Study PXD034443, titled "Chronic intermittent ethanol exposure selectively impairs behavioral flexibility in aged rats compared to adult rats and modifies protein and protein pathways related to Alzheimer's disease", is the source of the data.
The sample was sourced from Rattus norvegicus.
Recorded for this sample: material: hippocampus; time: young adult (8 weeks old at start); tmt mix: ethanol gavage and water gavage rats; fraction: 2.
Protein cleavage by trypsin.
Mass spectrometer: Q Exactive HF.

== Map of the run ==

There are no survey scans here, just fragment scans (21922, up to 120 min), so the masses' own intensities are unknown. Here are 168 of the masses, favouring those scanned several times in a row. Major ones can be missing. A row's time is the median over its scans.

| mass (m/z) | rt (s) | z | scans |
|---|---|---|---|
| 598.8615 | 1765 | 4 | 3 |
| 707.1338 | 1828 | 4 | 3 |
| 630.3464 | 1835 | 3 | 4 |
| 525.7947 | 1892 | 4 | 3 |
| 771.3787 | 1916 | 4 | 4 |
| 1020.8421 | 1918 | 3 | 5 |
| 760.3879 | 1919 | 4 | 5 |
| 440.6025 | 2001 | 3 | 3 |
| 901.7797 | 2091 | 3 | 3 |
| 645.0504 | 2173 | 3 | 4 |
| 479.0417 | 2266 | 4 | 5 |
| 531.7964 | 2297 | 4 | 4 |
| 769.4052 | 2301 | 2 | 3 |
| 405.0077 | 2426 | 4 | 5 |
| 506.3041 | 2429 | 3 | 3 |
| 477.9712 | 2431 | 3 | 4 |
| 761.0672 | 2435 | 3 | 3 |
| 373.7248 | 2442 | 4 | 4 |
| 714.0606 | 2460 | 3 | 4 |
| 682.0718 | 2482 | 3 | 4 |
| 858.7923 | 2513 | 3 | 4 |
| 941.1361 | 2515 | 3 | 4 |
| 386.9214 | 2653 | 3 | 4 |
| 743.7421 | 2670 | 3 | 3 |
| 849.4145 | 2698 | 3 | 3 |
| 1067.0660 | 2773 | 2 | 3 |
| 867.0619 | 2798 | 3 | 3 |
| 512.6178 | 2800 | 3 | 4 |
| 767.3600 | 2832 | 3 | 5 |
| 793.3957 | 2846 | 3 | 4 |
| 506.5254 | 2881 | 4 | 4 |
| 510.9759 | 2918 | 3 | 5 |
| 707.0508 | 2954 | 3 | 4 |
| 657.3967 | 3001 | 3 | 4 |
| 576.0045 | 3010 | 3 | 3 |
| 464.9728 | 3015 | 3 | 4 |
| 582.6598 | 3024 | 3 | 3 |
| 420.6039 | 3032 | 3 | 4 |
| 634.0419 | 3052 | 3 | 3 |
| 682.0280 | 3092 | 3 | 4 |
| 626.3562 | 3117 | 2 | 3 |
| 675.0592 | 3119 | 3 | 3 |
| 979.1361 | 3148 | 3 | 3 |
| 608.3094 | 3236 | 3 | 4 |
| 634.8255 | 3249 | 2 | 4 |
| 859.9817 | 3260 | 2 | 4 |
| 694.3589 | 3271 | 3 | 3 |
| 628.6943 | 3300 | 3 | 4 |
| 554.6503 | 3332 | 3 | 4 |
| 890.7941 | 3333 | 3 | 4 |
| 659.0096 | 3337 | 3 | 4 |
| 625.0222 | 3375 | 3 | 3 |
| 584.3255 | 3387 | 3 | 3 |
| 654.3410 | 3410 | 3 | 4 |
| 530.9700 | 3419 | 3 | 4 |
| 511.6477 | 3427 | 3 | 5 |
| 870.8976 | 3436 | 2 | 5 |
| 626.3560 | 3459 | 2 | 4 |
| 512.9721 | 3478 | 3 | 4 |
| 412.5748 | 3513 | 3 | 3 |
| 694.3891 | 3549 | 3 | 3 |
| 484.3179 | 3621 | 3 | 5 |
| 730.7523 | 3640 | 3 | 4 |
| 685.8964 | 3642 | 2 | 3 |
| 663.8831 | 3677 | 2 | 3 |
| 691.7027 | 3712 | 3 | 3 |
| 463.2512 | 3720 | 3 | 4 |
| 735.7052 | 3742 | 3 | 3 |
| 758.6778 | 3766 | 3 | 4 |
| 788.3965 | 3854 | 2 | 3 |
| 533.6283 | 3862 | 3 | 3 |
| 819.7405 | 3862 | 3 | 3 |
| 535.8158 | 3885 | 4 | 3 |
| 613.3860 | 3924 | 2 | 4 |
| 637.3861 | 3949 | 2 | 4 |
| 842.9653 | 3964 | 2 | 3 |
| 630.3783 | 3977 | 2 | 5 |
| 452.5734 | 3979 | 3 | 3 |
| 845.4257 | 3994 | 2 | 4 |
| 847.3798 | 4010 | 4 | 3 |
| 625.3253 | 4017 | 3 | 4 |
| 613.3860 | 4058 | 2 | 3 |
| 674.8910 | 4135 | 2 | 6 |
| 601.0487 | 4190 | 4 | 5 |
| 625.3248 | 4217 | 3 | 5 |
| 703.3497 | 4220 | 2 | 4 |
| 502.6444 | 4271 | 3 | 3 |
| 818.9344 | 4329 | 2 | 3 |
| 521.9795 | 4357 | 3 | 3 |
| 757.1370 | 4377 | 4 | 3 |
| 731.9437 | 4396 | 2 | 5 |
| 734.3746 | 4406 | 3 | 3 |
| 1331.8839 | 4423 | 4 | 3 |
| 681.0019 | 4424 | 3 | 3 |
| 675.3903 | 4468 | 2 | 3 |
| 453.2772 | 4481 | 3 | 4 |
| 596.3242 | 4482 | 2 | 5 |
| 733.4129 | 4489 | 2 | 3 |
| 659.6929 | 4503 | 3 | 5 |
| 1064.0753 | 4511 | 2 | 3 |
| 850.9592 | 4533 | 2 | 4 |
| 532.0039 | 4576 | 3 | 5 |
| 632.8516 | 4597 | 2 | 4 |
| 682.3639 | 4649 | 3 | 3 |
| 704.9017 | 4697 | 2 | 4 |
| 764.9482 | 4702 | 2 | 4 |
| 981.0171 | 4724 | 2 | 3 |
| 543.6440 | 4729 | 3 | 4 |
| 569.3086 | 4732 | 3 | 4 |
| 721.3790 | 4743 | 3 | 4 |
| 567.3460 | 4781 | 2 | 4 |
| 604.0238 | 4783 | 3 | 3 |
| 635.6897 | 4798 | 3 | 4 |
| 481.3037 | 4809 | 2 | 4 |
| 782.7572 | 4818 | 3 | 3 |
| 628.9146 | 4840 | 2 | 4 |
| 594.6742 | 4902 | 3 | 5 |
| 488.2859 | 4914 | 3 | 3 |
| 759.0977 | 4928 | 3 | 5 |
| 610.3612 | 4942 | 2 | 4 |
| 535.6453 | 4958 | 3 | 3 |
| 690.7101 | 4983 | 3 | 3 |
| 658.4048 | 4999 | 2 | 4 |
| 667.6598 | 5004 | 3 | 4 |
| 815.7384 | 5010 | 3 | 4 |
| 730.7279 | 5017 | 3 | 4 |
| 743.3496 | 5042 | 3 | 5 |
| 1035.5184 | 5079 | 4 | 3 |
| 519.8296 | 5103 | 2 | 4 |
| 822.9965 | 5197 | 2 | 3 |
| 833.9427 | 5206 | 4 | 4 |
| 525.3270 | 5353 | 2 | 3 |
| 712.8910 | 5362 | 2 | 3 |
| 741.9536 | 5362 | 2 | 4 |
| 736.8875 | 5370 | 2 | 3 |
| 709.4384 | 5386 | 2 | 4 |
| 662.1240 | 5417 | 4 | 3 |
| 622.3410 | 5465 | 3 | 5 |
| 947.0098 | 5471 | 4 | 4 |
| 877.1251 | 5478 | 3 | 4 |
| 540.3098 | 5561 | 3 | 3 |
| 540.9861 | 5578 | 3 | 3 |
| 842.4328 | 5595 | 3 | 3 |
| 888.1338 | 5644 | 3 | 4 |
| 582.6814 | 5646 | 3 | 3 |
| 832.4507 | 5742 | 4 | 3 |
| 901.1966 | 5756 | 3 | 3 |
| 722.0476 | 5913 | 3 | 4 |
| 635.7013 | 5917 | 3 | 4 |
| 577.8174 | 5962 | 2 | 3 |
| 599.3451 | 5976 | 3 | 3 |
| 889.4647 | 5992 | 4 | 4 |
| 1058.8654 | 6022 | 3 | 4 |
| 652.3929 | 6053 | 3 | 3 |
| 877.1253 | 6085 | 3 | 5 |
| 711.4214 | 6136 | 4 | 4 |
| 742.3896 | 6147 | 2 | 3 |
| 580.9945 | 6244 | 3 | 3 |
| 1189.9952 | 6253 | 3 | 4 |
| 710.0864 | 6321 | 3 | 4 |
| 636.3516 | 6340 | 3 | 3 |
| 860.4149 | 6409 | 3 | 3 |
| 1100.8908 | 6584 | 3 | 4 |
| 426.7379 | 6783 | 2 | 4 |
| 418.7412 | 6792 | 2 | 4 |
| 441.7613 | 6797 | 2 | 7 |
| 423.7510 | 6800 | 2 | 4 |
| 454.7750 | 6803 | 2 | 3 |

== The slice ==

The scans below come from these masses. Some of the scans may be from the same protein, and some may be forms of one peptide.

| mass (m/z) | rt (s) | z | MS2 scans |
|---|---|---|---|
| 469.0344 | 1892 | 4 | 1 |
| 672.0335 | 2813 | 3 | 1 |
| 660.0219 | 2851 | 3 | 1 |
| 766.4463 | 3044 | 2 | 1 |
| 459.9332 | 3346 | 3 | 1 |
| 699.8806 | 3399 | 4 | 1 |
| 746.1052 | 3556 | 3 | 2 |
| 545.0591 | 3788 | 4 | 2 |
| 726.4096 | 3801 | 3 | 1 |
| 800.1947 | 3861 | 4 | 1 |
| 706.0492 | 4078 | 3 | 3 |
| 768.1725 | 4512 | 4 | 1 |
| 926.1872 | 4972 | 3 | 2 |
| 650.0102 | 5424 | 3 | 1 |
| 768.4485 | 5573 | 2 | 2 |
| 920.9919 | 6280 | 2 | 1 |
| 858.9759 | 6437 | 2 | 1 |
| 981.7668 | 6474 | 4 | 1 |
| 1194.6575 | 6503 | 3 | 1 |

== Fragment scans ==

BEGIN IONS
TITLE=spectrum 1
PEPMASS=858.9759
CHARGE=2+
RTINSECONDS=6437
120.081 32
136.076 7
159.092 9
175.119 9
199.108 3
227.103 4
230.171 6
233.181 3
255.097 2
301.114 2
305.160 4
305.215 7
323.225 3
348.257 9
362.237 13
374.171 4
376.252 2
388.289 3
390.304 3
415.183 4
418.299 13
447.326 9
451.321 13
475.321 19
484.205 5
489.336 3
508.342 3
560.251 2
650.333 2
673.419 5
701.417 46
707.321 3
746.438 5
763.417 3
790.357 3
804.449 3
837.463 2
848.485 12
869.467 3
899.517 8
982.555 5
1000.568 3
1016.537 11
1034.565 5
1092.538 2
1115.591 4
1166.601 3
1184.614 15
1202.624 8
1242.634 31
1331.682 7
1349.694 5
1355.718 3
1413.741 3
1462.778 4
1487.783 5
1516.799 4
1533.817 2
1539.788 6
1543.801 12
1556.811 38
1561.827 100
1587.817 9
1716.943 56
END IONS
Candidate: (tmtpro)-GIPEFWFTIFR
Estimated probability: 99%
From: Nucleosome assembly protein 1-like 4 (Nap1l4, Q5U2Z3)
Assigned peaks:
120.081	imm. F
159.092	imm. W
175.119	y1
305.160	y2-NH3
305.215	tag ion
362.237	b1
374.171	int PEF
447.326	a2
475.321	b2
560.251	int PEFW
673.419	a4
701.417	b4
707.321	int PEFWF
848.485	b5
869.467	y6
1016.537	y7
1034.565	b6
1242.634	y9
1355.718	y10
1716.943	precursor

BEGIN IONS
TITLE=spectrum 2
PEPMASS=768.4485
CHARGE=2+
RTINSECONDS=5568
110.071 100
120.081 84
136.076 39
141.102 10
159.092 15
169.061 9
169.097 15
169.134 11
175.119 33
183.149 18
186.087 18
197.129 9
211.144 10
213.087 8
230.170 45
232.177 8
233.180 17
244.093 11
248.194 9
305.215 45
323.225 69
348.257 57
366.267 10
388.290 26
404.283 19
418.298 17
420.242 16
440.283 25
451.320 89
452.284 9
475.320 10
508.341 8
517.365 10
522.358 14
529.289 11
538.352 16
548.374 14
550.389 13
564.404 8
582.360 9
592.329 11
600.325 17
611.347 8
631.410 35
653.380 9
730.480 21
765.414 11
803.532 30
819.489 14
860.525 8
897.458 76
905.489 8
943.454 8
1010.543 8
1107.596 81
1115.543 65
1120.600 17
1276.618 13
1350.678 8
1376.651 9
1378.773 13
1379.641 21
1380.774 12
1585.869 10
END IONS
Candidate: (tmtpro)-GLGVFFC(cam)K(tmtpro)
Estimated probability: 95%
From: Vacuolar protein sorting 13 homolog D (Vps13d, A0A8I6GHP9)
Assigned peaks:
120.081	imm. F
305.215	tag ion
451.320	y1
475.320	b2
611.347	y2
631.410	b4
905.489	y4

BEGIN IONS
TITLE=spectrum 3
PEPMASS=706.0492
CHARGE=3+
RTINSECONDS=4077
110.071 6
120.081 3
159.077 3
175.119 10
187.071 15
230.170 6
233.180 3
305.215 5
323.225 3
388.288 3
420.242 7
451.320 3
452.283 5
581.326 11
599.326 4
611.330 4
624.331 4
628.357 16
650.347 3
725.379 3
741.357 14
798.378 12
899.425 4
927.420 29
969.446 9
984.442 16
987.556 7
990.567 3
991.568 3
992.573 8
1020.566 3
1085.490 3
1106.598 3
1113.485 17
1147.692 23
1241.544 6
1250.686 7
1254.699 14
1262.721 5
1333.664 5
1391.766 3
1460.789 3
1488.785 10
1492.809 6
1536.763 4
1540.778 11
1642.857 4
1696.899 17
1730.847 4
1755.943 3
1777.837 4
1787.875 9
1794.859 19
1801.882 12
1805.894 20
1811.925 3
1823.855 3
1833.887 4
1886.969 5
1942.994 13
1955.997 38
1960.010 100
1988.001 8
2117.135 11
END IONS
Candidate: (tmtpro)-DGFTEDSK(tmtpro)PGIWR
Estimated probability: 99%
From: E3 ubiquitin-protein ligase pellino homolog (Peli1, A6JQ36)
Assigned peaks:
120.081	imm. F
175.119	y1
305.215	tag ion
420.242	b1
611.330	y5-NH3
624.331	b3
628.357	y5
725.379	b4
969.446	b6
1147.692	y7
1262.721	y8
1391.766	y9
1460.789	a8
1488.785	b8
1492.809	y10
1642.857	b10
1696.899	y12
1755.943	b11

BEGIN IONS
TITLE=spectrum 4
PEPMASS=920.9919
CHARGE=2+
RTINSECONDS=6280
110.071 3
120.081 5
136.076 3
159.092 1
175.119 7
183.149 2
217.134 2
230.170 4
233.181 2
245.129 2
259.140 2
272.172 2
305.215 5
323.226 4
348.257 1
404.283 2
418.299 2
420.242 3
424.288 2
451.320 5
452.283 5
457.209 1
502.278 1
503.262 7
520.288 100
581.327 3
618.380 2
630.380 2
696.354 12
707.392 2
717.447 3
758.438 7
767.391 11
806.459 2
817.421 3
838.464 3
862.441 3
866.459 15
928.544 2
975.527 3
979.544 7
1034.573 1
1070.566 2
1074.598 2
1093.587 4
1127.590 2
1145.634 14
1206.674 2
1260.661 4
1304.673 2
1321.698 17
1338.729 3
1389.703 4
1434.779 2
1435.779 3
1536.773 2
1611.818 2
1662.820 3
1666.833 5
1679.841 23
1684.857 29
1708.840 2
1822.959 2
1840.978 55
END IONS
Candidate: (tmtpro)-FEDAVINLDPFTR
Estimated probability: 99%
From: Vacuolar protein sorting 13 homolog D (Vps13d, A0A8I6GHP9)
Assigned peaks:
120.081	imm. F
175.119	y1
217.134	int PF-CO
245.129	int PF
259.140	y2-NH3
305.215	tag ion
424.288	a1
452.283	b1
502.278	y4-H2O
503.262	y4-NH3
520.288	y4
581.327	b2
696.354	b3
767.391	b4
838.464	a5
862.441	y7
866.459	b5
975.527	y8
979.544	b6
1074.598	y9
1093.587	b7
1145.634	y10
1206.674	b8
1260.661	y11
1304.673	b9-NH3
1321.698	b9
1389.703	y12
1840.978	precursor

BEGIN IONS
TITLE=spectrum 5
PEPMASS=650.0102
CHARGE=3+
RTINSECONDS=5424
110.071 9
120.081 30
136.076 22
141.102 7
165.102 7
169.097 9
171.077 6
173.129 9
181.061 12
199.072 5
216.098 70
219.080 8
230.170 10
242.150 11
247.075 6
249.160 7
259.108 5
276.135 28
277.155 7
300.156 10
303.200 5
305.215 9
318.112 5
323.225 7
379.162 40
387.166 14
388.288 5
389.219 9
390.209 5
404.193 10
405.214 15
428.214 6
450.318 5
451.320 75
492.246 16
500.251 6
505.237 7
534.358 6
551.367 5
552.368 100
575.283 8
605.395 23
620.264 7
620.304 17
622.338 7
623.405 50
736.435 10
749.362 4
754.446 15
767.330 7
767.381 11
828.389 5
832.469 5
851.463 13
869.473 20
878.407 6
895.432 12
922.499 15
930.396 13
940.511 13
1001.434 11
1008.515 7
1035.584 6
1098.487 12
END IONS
Candidate: SQYLQFQLADMATK(tmtpro)
Estimated probability: 99%
From: Isobutyryl-CoA dehydrogenase, mitochondrial (Acad8, A0A8I5ZQL5)
Assigned peaks:
120.081	imm. F
136.076	imm. Y
199.072	b2-NH3
216.098	b2
219.080	int DM-CO
242.150	int LQ
247.075	int DM
249.160	int YL-CO
276.135	int QF
277.155	int YL
300.156	int LAD
303.200	y3-H2O++
305.215	tag ion
318.112	int ADM
379.162	b3
389.219	int LQF
404.193	int QFQ
405.214	int QYL
428.214	int QLAD
451.320	y1
492.246	b4
534.358	y2-H2O
552.368	y2
605.395	y3-H2O
620.304	b5
623.405	y3
736.435	y4-H2O
749.362	b6-H2O
754.446	y4
851.463	y5-H2O
869.473	y5
878.407	b7-NH3
895.432	b7
922.499	y6-H2O
940.511	y6
1008.515	b8
1035.584	y7-H2O

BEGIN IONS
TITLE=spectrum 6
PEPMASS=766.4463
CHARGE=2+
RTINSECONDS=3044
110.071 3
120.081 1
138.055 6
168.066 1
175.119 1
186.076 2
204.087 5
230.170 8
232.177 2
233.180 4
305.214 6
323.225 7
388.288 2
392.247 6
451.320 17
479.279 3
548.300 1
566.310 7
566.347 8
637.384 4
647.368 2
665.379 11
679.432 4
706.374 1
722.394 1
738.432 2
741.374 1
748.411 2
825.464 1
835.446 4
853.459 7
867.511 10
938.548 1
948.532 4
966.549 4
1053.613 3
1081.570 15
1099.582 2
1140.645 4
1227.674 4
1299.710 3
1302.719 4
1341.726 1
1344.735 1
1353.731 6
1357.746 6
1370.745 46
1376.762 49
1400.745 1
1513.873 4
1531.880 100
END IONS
Candidate: (tmtpro)-SSSVTSIDK(tmtpro)
Estimated probability: 95%
From: Syntaxin-binding protein 5 (Stxbp5, Q9WU70)
Assigned peaks:
305.214	tag ion
392.247	b1
451.320	y1
479.279	b2
548.300	b3-H2O
566.310	b3
566.347	y2
637.384	a4
647.368	b4-H2O
665.379	b4
679.432	y3
748.411	b5-H2O
825.464	a6
835.446	b6-H2O
853.459	b6
867.511	y5
938.548	a7
948.532	b7-H2O
966.549	b7
1053.613	y7
1081.570	b8
1140.645	y8
1531.880	precursor

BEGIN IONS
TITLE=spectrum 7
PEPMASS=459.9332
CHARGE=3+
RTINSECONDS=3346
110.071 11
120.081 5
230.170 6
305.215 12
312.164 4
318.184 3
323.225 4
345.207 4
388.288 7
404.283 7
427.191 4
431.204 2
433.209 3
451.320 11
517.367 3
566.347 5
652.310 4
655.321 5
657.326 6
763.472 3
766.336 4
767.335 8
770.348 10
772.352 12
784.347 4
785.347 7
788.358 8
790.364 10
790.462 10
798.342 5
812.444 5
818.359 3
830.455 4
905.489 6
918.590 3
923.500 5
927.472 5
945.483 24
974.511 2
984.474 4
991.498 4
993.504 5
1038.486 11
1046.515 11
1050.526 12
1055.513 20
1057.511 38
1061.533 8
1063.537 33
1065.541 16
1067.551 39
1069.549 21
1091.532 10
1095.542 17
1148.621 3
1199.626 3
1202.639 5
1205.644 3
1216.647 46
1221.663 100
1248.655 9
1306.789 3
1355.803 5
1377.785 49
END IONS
Candidate: (tmtpro)-VLSADDK(tmtpro) with a sodium ion in place of a proton (+21.982 Da) (unlocalised)
Estimated probability: 40%
From: Vacuolar protein sorting 13 homolog D (Vps13d, A0A8I6GHP9), if the peptide is right
Assigned peaks:
305.215	tag ion
404.283	b1
451.320	y1
517.367	b2
566.347	y2
812.444	b5
927.472	b6
974.511	y6
1377.785	precursor

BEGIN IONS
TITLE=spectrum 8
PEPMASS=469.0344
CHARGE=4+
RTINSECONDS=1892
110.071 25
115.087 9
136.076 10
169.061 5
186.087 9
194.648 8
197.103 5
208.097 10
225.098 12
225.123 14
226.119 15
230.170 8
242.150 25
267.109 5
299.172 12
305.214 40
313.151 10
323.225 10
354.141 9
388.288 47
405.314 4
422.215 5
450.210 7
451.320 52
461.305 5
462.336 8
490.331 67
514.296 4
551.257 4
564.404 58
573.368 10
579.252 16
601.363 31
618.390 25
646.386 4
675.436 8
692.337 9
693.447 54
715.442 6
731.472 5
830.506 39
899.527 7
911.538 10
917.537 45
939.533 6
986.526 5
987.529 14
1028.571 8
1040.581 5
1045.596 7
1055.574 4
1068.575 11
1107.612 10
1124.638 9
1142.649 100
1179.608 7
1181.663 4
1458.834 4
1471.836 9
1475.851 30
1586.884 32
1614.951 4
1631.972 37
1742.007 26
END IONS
Candidate: LQGK(tmtpro)PQSHELK(tmtpro)
Estimated probability: 99%
From: NudC domain containing 3 (Nudcd3, A0A8I6A4I4)
Assigned peaks:
110.071	imm. H
186.087	int QG
197.103	int SH-CO
225.098	int SH
225.123	b2-NH3
226.119	int PQ
242.150	b2
267.109	int HE
299.172	b3
305.214	tag ion
313.151	int PQS
354.141	int SHE
450.210	int PQSH
451.320	y1
462.336	int GK(tmtpro)-CO
490.331	int GK(tmtpro)
514.296	y6-H2O++
564.404	y2
579.252	int PQSHE
618.390	int QGK(tmtpro)
675.436	y3-H2O
692.337	int PQSHEL
693.447	y3
715.442	int QGK(tmtpro)P
731.472	b4
830.506	y4
899.527	y5-H2O
917.537	y5
1028.571	y6-NH3
1045.596	y6
1124.638	y7-H2O
1142.649	y7
1614.951	y9-NH3
1631.972	y9
1742.007	y10-H2O

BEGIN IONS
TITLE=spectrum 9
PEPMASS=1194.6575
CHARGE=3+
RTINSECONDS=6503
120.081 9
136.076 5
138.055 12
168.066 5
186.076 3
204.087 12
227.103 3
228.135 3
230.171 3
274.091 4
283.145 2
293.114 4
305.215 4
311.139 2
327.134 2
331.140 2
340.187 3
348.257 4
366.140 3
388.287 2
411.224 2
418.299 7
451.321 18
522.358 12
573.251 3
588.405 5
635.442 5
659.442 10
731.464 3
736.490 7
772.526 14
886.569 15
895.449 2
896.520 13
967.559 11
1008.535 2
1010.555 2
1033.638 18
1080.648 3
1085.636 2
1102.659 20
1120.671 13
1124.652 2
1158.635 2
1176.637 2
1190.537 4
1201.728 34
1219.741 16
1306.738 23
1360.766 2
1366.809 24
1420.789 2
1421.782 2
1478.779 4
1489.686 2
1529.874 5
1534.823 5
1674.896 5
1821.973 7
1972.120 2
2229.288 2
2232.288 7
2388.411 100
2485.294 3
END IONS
Candidate: (tmtpro)-LGLALNFSVFYYEILNNPELAC(cam)TLAK(tmtpro)
Estimated probability: 99%
From: 14-3-3 protein theta (Ywhaq, P68255)
Assigned peaks:
120.081	imm. F
136.076	imm. Y
227.103	int PE
228.135	int LN
283.145	int FY-CO
293.114	int YE
305.215	tag ion
311.139	int FY
327.134	int YY
340.187	int PEL
411.224	int PELA
418.299	b1
451.321	y1
522.358	y2
588.405	b3
635.442	y3
659.442	b4
736.490	y4
772.526	b5
886.569	b6
896.520	y5
967.559	y6
1033.638	b7
1080.648	y7
1102.659	b8-H2O
1120.671	b8
1201.728	b9-H2O
1219.741	b9
1306.738	y9
1366.809	b10
1420.789	y10
1421.782	y10 isotope
1529.874	b11
1534.823	y11
1821.973	b13
2485.294	b19-NH3

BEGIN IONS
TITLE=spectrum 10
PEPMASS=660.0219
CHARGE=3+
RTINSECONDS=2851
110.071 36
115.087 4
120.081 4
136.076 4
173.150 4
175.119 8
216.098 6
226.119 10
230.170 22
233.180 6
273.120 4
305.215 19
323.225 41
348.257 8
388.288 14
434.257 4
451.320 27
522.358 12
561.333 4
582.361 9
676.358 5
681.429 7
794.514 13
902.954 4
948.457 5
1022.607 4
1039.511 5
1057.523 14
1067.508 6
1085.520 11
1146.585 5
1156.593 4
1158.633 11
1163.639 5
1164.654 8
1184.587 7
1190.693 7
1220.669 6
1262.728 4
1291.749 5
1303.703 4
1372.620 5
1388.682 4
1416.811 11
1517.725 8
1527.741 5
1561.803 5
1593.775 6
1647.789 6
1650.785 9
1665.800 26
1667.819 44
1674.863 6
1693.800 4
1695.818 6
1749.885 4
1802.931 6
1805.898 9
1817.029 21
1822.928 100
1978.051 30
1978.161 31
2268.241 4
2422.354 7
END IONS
Candidate: none found

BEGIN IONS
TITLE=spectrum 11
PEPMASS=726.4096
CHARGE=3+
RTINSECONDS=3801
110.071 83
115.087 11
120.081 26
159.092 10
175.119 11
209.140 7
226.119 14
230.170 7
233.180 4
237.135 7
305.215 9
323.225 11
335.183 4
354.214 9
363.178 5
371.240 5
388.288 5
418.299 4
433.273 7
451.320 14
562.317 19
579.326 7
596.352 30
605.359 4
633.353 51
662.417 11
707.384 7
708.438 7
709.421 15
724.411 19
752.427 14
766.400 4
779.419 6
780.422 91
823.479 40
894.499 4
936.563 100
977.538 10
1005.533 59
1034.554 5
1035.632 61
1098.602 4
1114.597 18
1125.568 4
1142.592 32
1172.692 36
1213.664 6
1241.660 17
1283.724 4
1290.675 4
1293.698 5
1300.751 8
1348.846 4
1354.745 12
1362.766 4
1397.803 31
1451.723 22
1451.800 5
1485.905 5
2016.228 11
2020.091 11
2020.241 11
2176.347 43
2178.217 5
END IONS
Candidate: (tmtpro)-QEAFPQHVLVQPQPVR
Estimated probability: 99%
From: Myocardin related transcription factor B (Mrtfb, A0A8I6GJE3)
Assigned peaks:
110.071	imm. H
120.081	imm. F
175.119	y1
209.140	int HV-CO
226.119	int PQ
237.135	int HV
305.215	tag ion
354.214	y3-NH3
363.178	int PQH
371.240	y3
433.273	b1
562.317	b2
579.326	y5-NH3
596.352	y5
605.359	a3
633.353	b3
707.384	y6-NH3
724.411	y6
752.427	a4
780.422	b4
823.479	y7
936.563	y8
977.538	a6
1005.533	b6
1035.632	y9
1114.597	a7
1125.568	b7-NH3
1142.592	b7
1172.692	y10
1213.664	a8
1241.660	b8
1283.724	y11-NH3
1300.751	y11
1354.745	b9
1397.803	y12

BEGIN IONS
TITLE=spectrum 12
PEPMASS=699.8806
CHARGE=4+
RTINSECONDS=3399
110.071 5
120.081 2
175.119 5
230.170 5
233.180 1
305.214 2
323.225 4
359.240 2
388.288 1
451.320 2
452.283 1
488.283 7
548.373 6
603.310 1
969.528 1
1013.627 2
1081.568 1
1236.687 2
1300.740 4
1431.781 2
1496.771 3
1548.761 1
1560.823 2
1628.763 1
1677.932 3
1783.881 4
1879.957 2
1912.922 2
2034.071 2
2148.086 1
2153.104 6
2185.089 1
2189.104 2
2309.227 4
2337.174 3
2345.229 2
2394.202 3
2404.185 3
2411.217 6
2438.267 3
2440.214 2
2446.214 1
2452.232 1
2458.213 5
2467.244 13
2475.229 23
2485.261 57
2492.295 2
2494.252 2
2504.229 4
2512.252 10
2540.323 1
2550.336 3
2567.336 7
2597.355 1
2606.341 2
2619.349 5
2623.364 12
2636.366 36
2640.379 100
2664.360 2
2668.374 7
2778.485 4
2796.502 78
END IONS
Candidate: (tmtpro)-FK(tmtpro)EGTEMENSK(tmtpro)DELAR
Estimated probability: 90%
From: Nucleotide exchange factor SIL1 (Sil1, Q6P6S4)
Assigned peaks:
120.081	imm. F
175.119	y1
305.214	tag ion
359.240	y3
452.283	b1
488.283	y4
603.310	y5
1013.627	b3
1236.687	y8
1300.740	b6
1431.781	b7
1496.771	y10
1560.823	b8
1783.881	y13
1912.922	y14
2309.227	b12
2345.229	y15
2438.267	b13
2796.502	precursor

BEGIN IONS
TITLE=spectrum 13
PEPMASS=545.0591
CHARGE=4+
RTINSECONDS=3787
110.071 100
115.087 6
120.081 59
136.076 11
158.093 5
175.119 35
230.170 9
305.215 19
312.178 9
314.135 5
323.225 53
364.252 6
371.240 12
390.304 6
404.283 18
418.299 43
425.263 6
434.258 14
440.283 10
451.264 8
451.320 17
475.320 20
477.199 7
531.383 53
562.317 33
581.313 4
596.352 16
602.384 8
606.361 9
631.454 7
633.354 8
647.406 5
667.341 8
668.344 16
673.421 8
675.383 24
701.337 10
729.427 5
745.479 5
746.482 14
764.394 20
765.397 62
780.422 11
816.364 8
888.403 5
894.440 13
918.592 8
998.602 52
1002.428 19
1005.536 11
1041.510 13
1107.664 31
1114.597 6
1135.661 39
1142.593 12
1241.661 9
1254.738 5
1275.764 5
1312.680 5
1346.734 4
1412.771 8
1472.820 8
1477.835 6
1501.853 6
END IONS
Same neutral mass as scan 11, in a different charge state and at about the same time. The peaks in common include that scan's b3, b4, b6, b7, b8, y1, y3 and y5.
Candidate: (tmtpro)-QEAFPQHVLVQPQPVR
Estimated probability: 95%
From: Myocardin related transcription factor B (Mrtfb, A0A8I6GJE3)
Assigned peaks:
110.071	imm. H
120.081	imm. F
158.093	y1-NH3
175.119	y1
305.215	tag ion
371.240	y3
434.258	y11+++
562.317	b2
596.352	y5
633.354	b3
780.422	b4
1005.536	b6
1114.597	a7
1142.593	b7
1241.661	b8

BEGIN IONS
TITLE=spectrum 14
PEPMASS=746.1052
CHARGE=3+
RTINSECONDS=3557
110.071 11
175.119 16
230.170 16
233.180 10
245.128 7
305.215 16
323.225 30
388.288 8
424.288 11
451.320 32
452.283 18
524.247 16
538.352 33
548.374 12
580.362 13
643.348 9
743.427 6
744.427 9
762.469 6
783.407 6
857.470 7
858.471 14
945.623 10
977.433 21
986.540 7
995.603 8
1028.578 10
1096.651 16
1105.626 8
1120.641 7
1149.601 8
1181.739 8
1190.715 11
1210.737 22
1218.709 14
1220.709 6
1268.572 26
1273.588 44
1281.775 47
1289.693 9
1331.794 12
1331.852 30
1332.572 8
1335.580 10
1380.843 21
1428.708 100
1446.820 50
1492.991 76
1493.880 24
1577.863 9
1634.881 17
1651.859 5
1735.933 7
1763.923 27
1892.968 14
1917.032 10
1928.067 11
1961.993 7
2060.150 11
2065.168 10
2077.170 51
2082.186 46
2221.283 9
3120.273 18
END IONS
Candidate: (tmtpro)-EK(tmtpro)ETLAVNYEK(tmtpro)
Estimated probability: 90%
From: Coiled-coil domain containing 6 (Ccdc6, D4AEK9)
Assigned peaks:
305.215	tag ion
451.320	y1
580.362	y2
743.427	y3
857.470	y4
995.603	b3
1096.651	b4
1493.880	b8

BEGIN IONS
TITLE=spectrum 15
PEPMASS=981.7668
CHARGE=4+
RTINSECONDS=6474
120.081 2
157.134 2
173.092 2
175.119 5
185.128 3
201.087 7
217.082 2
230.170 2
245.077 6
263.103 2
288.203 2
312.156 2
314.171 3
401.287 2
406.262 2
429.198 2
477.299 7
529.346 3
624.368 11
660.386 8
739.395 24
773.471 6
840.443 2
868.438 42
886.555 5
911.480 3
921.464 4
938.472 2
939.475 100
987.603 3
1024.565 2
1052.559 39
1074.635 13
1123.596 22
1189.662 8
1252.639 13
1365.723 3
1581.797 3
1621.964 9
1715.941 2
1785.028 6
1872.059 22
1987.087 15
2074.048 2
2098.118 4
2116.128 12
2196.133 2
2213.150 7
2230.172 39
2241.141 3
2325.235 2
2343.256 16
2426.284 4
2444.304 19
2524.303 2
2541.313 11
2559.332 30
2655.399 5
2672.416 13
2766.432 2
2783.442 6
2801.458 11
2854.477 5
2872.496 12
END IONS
Candidate: (tmtpro)-TAFDEAIAELDTLNEDSYK(tmtpro)DSTLIMQLLR
Estimated probability: 99%
From: 14-3-3 protein theta (Ywhaq, P68255)
Assigned peaks:
120.081	imm. F
157.134	int AI-CO
173.092	int EA-CO
175.119	y1
185.128	int AI
201.087	int EA
217.082	int DT
245.077	int DE
263.103	int FD
288.203	y2
314.171	int EAI
401.287	y3
406.262	b1
429.198	int DEAI
477.299	b2
529.346	y4
624.368	b3
660.386	y5
739.395	b4
773.471	y6
840.443	a5
868.438	b5
886.555	y7
911.480	a6
921.464	b6-H2O
939.475	b6
987.603	y8
1024.565	a7
1052.559	b7
1074.635	y9
1123.596	b8
1189.662	y10
1252.639	b9
1365.723	b10
1581.797	b12
1621.964	y11
1785.028	y12
1872.059	y13
1987.087	y14
2098.118	y15-H2O
2116.128	y15
2213.150	y16-NH3
2230.172	y16
2325.235	y17-H2O
2343.256	y17
2426.284	y18-H2O
2444.304	y18
2541.313	y19-H2O
2559.332	y19
2655.399	y20-NH3
2672.416	y20
2783.442	y21-H2O
2801.458	y21
2854.477	y22-H2O
2872.496	y22

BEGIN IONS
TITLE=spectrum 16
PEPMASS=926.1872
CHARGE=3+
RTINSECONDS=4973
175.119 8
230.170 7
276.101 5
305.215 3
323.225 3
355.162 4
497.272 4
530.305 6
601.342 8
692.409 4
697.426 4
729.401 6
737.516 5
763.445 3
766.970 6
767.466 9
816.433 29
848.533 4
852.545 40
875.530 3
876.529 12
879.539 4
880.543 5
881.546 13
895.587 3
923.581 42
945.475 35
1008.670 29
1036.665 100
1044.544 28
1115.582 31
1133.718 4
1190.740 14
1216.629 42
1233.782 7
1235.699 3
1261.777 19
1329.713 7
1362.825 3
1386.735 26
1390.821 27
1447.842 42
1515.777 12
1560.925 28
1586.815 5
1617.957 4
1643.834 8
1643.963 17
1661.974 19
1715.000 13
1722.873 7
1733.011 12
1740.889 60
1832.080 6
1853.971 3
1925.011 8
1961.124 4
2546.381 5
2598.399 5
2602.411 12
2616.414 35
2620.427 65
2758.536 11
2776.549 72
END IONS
Candidate: (tmtpro)-K(tmtpro)DALPGAEGLTAVESQAGNLAR
Estimated probability: 99%
From: ATP-binding cassette sub-family A member 2 (Abca2, Q9ESR9)
Assigned peaks:
175.119	y1
305.215	tag ion
355.162	int PGAE
530.305	y5
601.342	y6
729.401	y7
737.516	b1
816.433	y8
852.545	b2
895.587	a3
923.581	b3
945.475	y9
1008.670	a4
1036.665	b4
1044.544	y10
1115.582	y11
1133.718	b5
1190.740	b6
1216.629	y12
1233.782	a7
1261.777	b7
1329.713	y13
1362.825	a8
1386.735	y14
1390.821	b8
1447.842	b9
1515.777	y15
1560.925	b10
1586.815	y16
1643.834	y17
1643.963	b11-H2O
1661.974	b11
1715.000	b12-H2O
1722.873	y18-H2O
1733.011	b12
1740.889	y18
1832.080	b13
1853.971	y19
1925.011	y20
1961.124	b14
2776.549	precursor

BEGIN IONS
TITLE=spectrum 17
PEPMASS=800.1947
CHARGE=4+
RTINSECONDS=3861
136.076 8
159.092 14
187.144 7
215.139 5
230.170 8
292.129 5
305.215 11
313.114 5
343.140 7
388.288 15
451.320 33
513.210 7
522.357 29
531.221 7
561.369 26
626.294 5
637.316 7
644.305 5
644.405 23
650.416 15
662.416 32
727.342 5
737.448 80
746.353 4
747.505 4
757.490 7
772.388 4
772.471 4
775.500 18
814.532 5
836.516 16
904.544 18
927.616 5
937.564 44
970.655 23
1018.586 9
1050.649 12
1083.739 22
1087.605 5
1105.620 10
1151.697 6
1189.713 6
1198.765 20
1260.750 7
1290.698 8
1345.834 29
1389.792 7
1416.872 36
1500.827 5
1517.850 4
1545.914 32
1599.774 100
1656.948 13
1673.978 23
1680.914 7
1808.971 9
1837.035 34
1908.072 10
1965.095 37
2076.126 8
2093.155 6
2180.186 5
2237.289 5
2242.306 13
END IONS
Candidate: K(tmtpro)QTIENSQGAYQEAFDISK(tmtpro)K(tmtpro)
Estimated probability: 95%
From: 14-3-3 protein theta (Ywhaq, P68255)
Assigned peaks:
136.076	imm. Y
187.144	int TI-CO
215.139	int TI
292.129	int YQ
305.215	tag ion
451.320	y1
561.369	b2
644.405	b3-H2O
662.416	b3
747.505	a4
757.490	b4-H2O
775.500	b4
904.544	b5
970.655	y3
1018.586	b6
1083.739	y4
1087.605	b7-H2O
1105.620	b7
1198.765	y5
1290.698	b9
1345.834	y6
1416.872	y7
1545.914	y8
1656.948	y9-NH3
1673.978	y9
1837.035	y10
1908.072	y11
1965.095	y12
2076.126	y13-NH3
2093.155	y13
2180.186	y14

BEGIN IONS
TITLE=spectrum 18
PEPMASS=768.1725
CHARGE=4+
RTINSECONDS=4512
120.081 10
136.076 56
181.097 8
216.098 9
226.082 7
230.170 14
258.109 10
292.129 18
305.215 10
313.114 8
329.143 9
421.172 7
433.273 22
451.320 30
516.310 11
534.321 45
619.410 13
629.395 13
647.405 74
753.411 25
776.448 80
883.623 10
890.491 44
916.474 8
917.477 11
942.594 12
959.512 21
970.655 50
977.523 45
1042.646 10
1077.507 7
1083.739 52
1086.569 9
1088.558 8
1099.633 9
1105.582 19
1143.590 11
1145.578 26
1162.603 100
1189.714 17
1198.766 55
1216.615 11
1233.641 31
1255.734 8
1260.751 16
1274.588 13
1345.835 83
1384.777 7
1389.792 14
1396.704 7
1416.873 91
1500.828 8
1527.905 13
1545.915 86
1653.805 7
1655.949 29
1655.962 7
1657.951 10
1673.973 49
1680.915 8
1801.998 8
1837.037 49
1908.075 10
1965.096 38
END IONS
Against scan 17, this peptide measures about 128.09 Da lighter. Shared peaks include that scan's y5, y6, y7, y8, y9, y10, y11 and y12. Moved by the same mass: that scan's b2 to 433.273 (b1 here), b3 to 534.321 (b2 here), b4 to 647.405 (b3 here), b5 to 776.448 (b4 here), b6 to 890.491 (b5 here).
Candidate: (tmtpro)-QTIENSQGAYQEAFDISK(tmtpro)K(tmtpro)
Estimated probability: 99%
From: 14-3-3 protein theta (Ywhaq, P68255)
Assigned peaks:
120.081	imm. F
136.076	imm. Y
216.098	int SQ
258.109	int QE
292.129	int YQ
305.215	tag ion
421.172	int YQE
433.273	b1
451.320	y1
516.310	b2-H2O
534.321	b2
619.410	a3
629.395	b3-H2O
647.405	b3
776.448	b4
883.623	y2
890.491	b5
959.512	b6-H2O
970.655	y3
977.523	b6
1083.739	y4
1088.558	b7-NH3
1105.582	b7
1145.578	b8-NH3
1162.603	b8
1198.766	y5
1216.615	b9-NH3
1233.641	b9
1345.835	y6
1396.704	b10
1416.873	y7
1527.905	y8-H2O
1545.915	y8
1653.805	b12
1655.962	y9-H2O
1673.973	y9
1837.037	y10
1908.075	y11
1965.096	y12

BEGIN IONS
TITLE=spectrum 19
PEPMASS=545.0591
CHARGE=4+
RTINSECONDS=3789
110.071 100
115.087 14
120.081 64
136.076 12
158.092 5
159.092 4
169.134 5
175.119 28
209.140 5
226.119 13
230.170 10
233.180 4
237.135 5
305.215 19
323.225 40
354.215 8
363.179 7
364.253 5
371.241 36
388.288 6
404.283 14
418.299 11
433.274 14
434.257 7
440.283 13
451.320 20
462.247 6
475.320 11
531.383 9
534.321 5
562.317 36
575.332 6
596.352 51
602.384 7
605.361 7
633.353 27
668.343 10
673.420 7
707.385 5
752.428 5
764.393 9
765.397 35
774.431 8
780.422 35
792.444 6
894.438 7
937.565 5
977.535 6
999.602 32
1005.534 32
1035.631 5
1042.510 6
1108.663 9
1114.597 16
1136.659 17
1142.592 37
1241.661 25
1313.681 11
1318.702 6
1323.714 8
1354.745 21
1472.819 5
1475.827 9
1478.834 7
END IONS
Same precursor as scan 13 and at about the same time. Shared peaks include that scan's b4, b6, b7, b8, y1, y3, y5 and y11+++.
Candidate: (tmtpro)-QEAFPQHVLVQPQPVR
Estimated probability: 99%
From: Myocardin related transcription factor B (Mrtfb, A0A8I6GJE3)
Assigned peaks:
110.071	imm. H
120.081	imm. F
158.092	y1-NH3
175.119	y1
209.140	int HV-CO
226.119	int PQ
237.135	int HV
305.215	tag ion
354.215	y3-NH3
363.179	int PQH
371.241	y3
433.274	b1
434.257	y11+++
462.247	int PQHV
534.321	a2
562.317	b2
575.332	int PQHVL
596.352	y5
605.361	a3
633.353	b3
707.385	y6-NH3
752.428	a4
780.422	b4
977.535	a6
1005.534	b6
1035.631	y9
1114.597	a7
1142.592	b7
1241.661	b8
1354.745	b9

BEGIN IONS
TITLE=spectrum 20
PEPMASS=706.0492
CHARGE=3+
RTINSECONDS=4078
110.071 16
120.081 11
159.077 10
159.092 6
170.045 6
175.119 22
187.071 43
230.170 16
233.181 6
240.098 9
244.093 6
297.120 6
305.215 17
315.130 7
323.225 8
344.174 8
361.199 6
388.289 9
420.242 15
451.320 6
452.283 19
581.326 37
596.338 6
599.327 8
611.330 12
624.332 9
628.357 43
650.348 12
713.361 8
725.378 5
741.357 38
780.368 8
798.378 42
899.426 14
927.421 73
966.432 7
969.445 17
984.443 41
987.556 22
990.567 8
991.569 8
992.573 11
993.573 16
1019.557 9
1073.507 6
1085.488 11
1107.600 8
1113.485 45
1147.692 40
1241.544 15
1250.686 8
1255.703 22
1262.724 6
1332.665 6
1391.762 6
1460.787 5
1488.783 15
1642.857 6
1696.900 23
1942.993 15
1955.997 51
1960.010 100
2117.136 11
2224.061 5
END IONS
The same precursor as scan 3 and at about the same time. Shared peaks include scan 3's b8, b10, y1, y5, y7, y8, y9 and y12.
Candidate: (tmtpro)-DGFTEDSK(tmtpro)PGIWR
Estimated probability: 99%
From: E3 ubiquitin-protein ligase pellino homolog (Peli1, A6JQ36)
Assigned peaks:
120.081	imm. F
159.092	imm. W
175.119	y1
305.215	tag ion
344.174	y2-NH3
361.199	y2
420.242	b1
596.338	a3
611.330	y5-NH3
624.332	b3
628.357	y5
725.378	b4
969.445	b6
1147.692	y7
1262.724	y8
1391.762	y9
1460.787	a8
1488.783	b8
1642.857	b10
1696.900	y12

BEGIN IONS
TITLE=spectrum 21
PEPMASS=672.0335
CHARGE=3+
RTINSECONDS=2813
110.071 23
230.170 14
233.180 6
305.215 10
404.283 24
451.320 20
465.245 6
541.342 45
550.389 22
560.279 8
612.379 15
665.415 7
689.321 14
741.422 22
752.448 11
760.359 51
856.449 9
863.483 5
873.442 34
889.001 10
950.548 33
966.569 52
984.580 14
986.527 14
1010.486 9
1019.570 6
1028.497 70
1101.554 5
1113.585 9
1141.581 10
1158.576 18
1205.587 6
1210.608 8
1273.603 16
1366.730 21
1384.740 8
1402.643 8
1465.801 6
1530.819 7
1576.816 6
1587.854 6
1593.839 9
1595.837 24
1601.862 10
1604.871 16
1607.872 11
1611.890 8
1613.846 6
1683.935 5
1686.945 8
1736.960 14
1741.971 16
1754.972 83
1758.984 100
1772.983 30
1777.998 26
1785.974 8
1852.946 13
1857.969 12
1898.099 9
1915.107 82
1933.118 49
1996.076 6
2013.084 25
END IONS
Candidate: (tmtpro)-C(cam)K(tmtpro)S(ph)PTSDVK(tmtpro)
Estimated probability: 80%
Competing matches: (tmtpro)-C(cam)K(tmtpro)SPT(ph)SDVK(tmtpro) - 10%
From: a variant or close relative of Syntaxin-binding protein 5 (Stxbp5, Q9WU70)
Assigned peaks (first sequence):
305.215	tag ion
451.320	y1
465.245	b1
550.389	y2
665.415	y3
752.448	y4
950.548	y6
966.569	b3-H3PO4
1019.570	y7-H3PO4
1366.730	b7-H3PO4
1465.801	b8-H3PO4

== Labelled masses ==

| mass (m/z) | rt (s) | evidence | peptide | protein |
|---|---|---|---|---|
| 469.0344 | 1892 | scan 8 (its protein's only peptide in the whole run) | LQGK(tmtpro)PQSHELK(tmtpro) | Nudcd3 (rests on one peptide) |
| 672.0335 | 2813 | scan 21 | (tmtpro)-C(cam)K(tmtpro)S(ph)PTSDVK(tmtpro) (site uncertain) | a variant or close relative of Stxbp5 |
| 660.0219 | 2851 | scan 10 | unassigned | - |
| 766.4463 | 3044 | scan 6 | (tmtpro)-SSSVTSIDK(tmtpro) | Stxbp5 |
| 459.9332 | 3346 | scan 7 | (tmtpro)-VLSADDK(tmtpro) with a sodium ion in place of a proton (+21.982 Da) (unlocalised) (only a guess) | Vps13d, if the peptide is right |
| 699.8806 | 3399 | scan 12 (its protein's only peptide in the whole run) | (tmtpro)-FK(tmtpro)EGTEMENSK(tmtpro)DELAR | Sil1 (rests on one peptide) |
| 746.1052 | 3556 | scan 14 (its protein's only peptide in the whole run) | (tmtpro)-EK(tmtpro)ETLAVNYEK(tmtpro) | Ccdc6 (rests on one peptide) |
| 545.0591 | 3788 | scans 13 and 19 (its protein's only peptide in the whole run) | (tmtpro)-QEAFPQHVLVQPQPVR | Mrtfb (rests on one peptide) |
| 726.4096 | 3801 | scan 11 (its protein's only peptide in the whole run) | (tmtpro)-QEAFPQHVLVQPQPVR | Mrtfb (rests on one peptide) |
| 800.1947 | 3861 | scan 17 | K(tmtpro)QTIENSQGAYQEAFDISK(tmtpro)K(tmtpro) | Ywhaq |
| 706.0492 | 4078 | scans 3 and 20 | (tmtpro)-DGFTEDSK(tmtpro)PGIWR | Peli1 |
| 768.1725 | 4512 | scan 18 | (tmtpro)-QTIENSQGAYQEAFDISK(tmtpro)K(tmtpro) | Ywhaq |
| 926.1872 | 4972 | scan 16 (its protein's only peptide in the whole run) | (tmtpro)-K(tmtpro)DALPGAEGLTAVESQAGNLAR | Abca2 (rests on one peptide) |
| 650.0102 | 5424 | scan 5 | SQYLQFQLADMATK(tmtpro) | Acad8 |
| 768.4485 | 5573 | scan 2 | (tmtpro)-GLGVFFC(cam)K(tmtpro) | Vps13d |
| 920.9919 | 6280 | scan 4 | (tmtpro)-FEDAVINLDPFTR | Vps13d |
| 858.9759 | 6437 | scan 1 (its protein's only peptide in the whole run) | (tmtpro)-GIPEFWFTIFR | Nap1l4 (rests on one peptide) |
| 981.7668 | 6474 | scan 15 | (tmtpro)-TAFDEAIAELDTLNEDSYK(tmtpro)DSTLIMQLLR | Ywhaq |
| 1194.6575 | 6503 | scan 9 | (tmtpro)-LGLALNFSVFYYEILNNPELAC(cam)TLAK(tmtpro) | Ywhaq |

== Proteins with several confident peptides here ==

- Scans 2 and 4: 2 peptides of Vacuolar protein sorting 13 homolog D (Vps13d, A0A8I6GHP9). These scans cover residues 3105-3112 and 4025-4037 of its 4390 residues. Scan 7 may belong here too.
- Scans 6 and 21: 2 peptides of Syntaxin-binding protein 5 (Stxbp5, Q9WU70) or of its close relatives.
- Scans 9, 15, 17 and 18: 4 peptides of 14-3-3 protein theta (Ywhaq, P68255). These scans cover residues 139-158 and 168-222 of its 245 residues.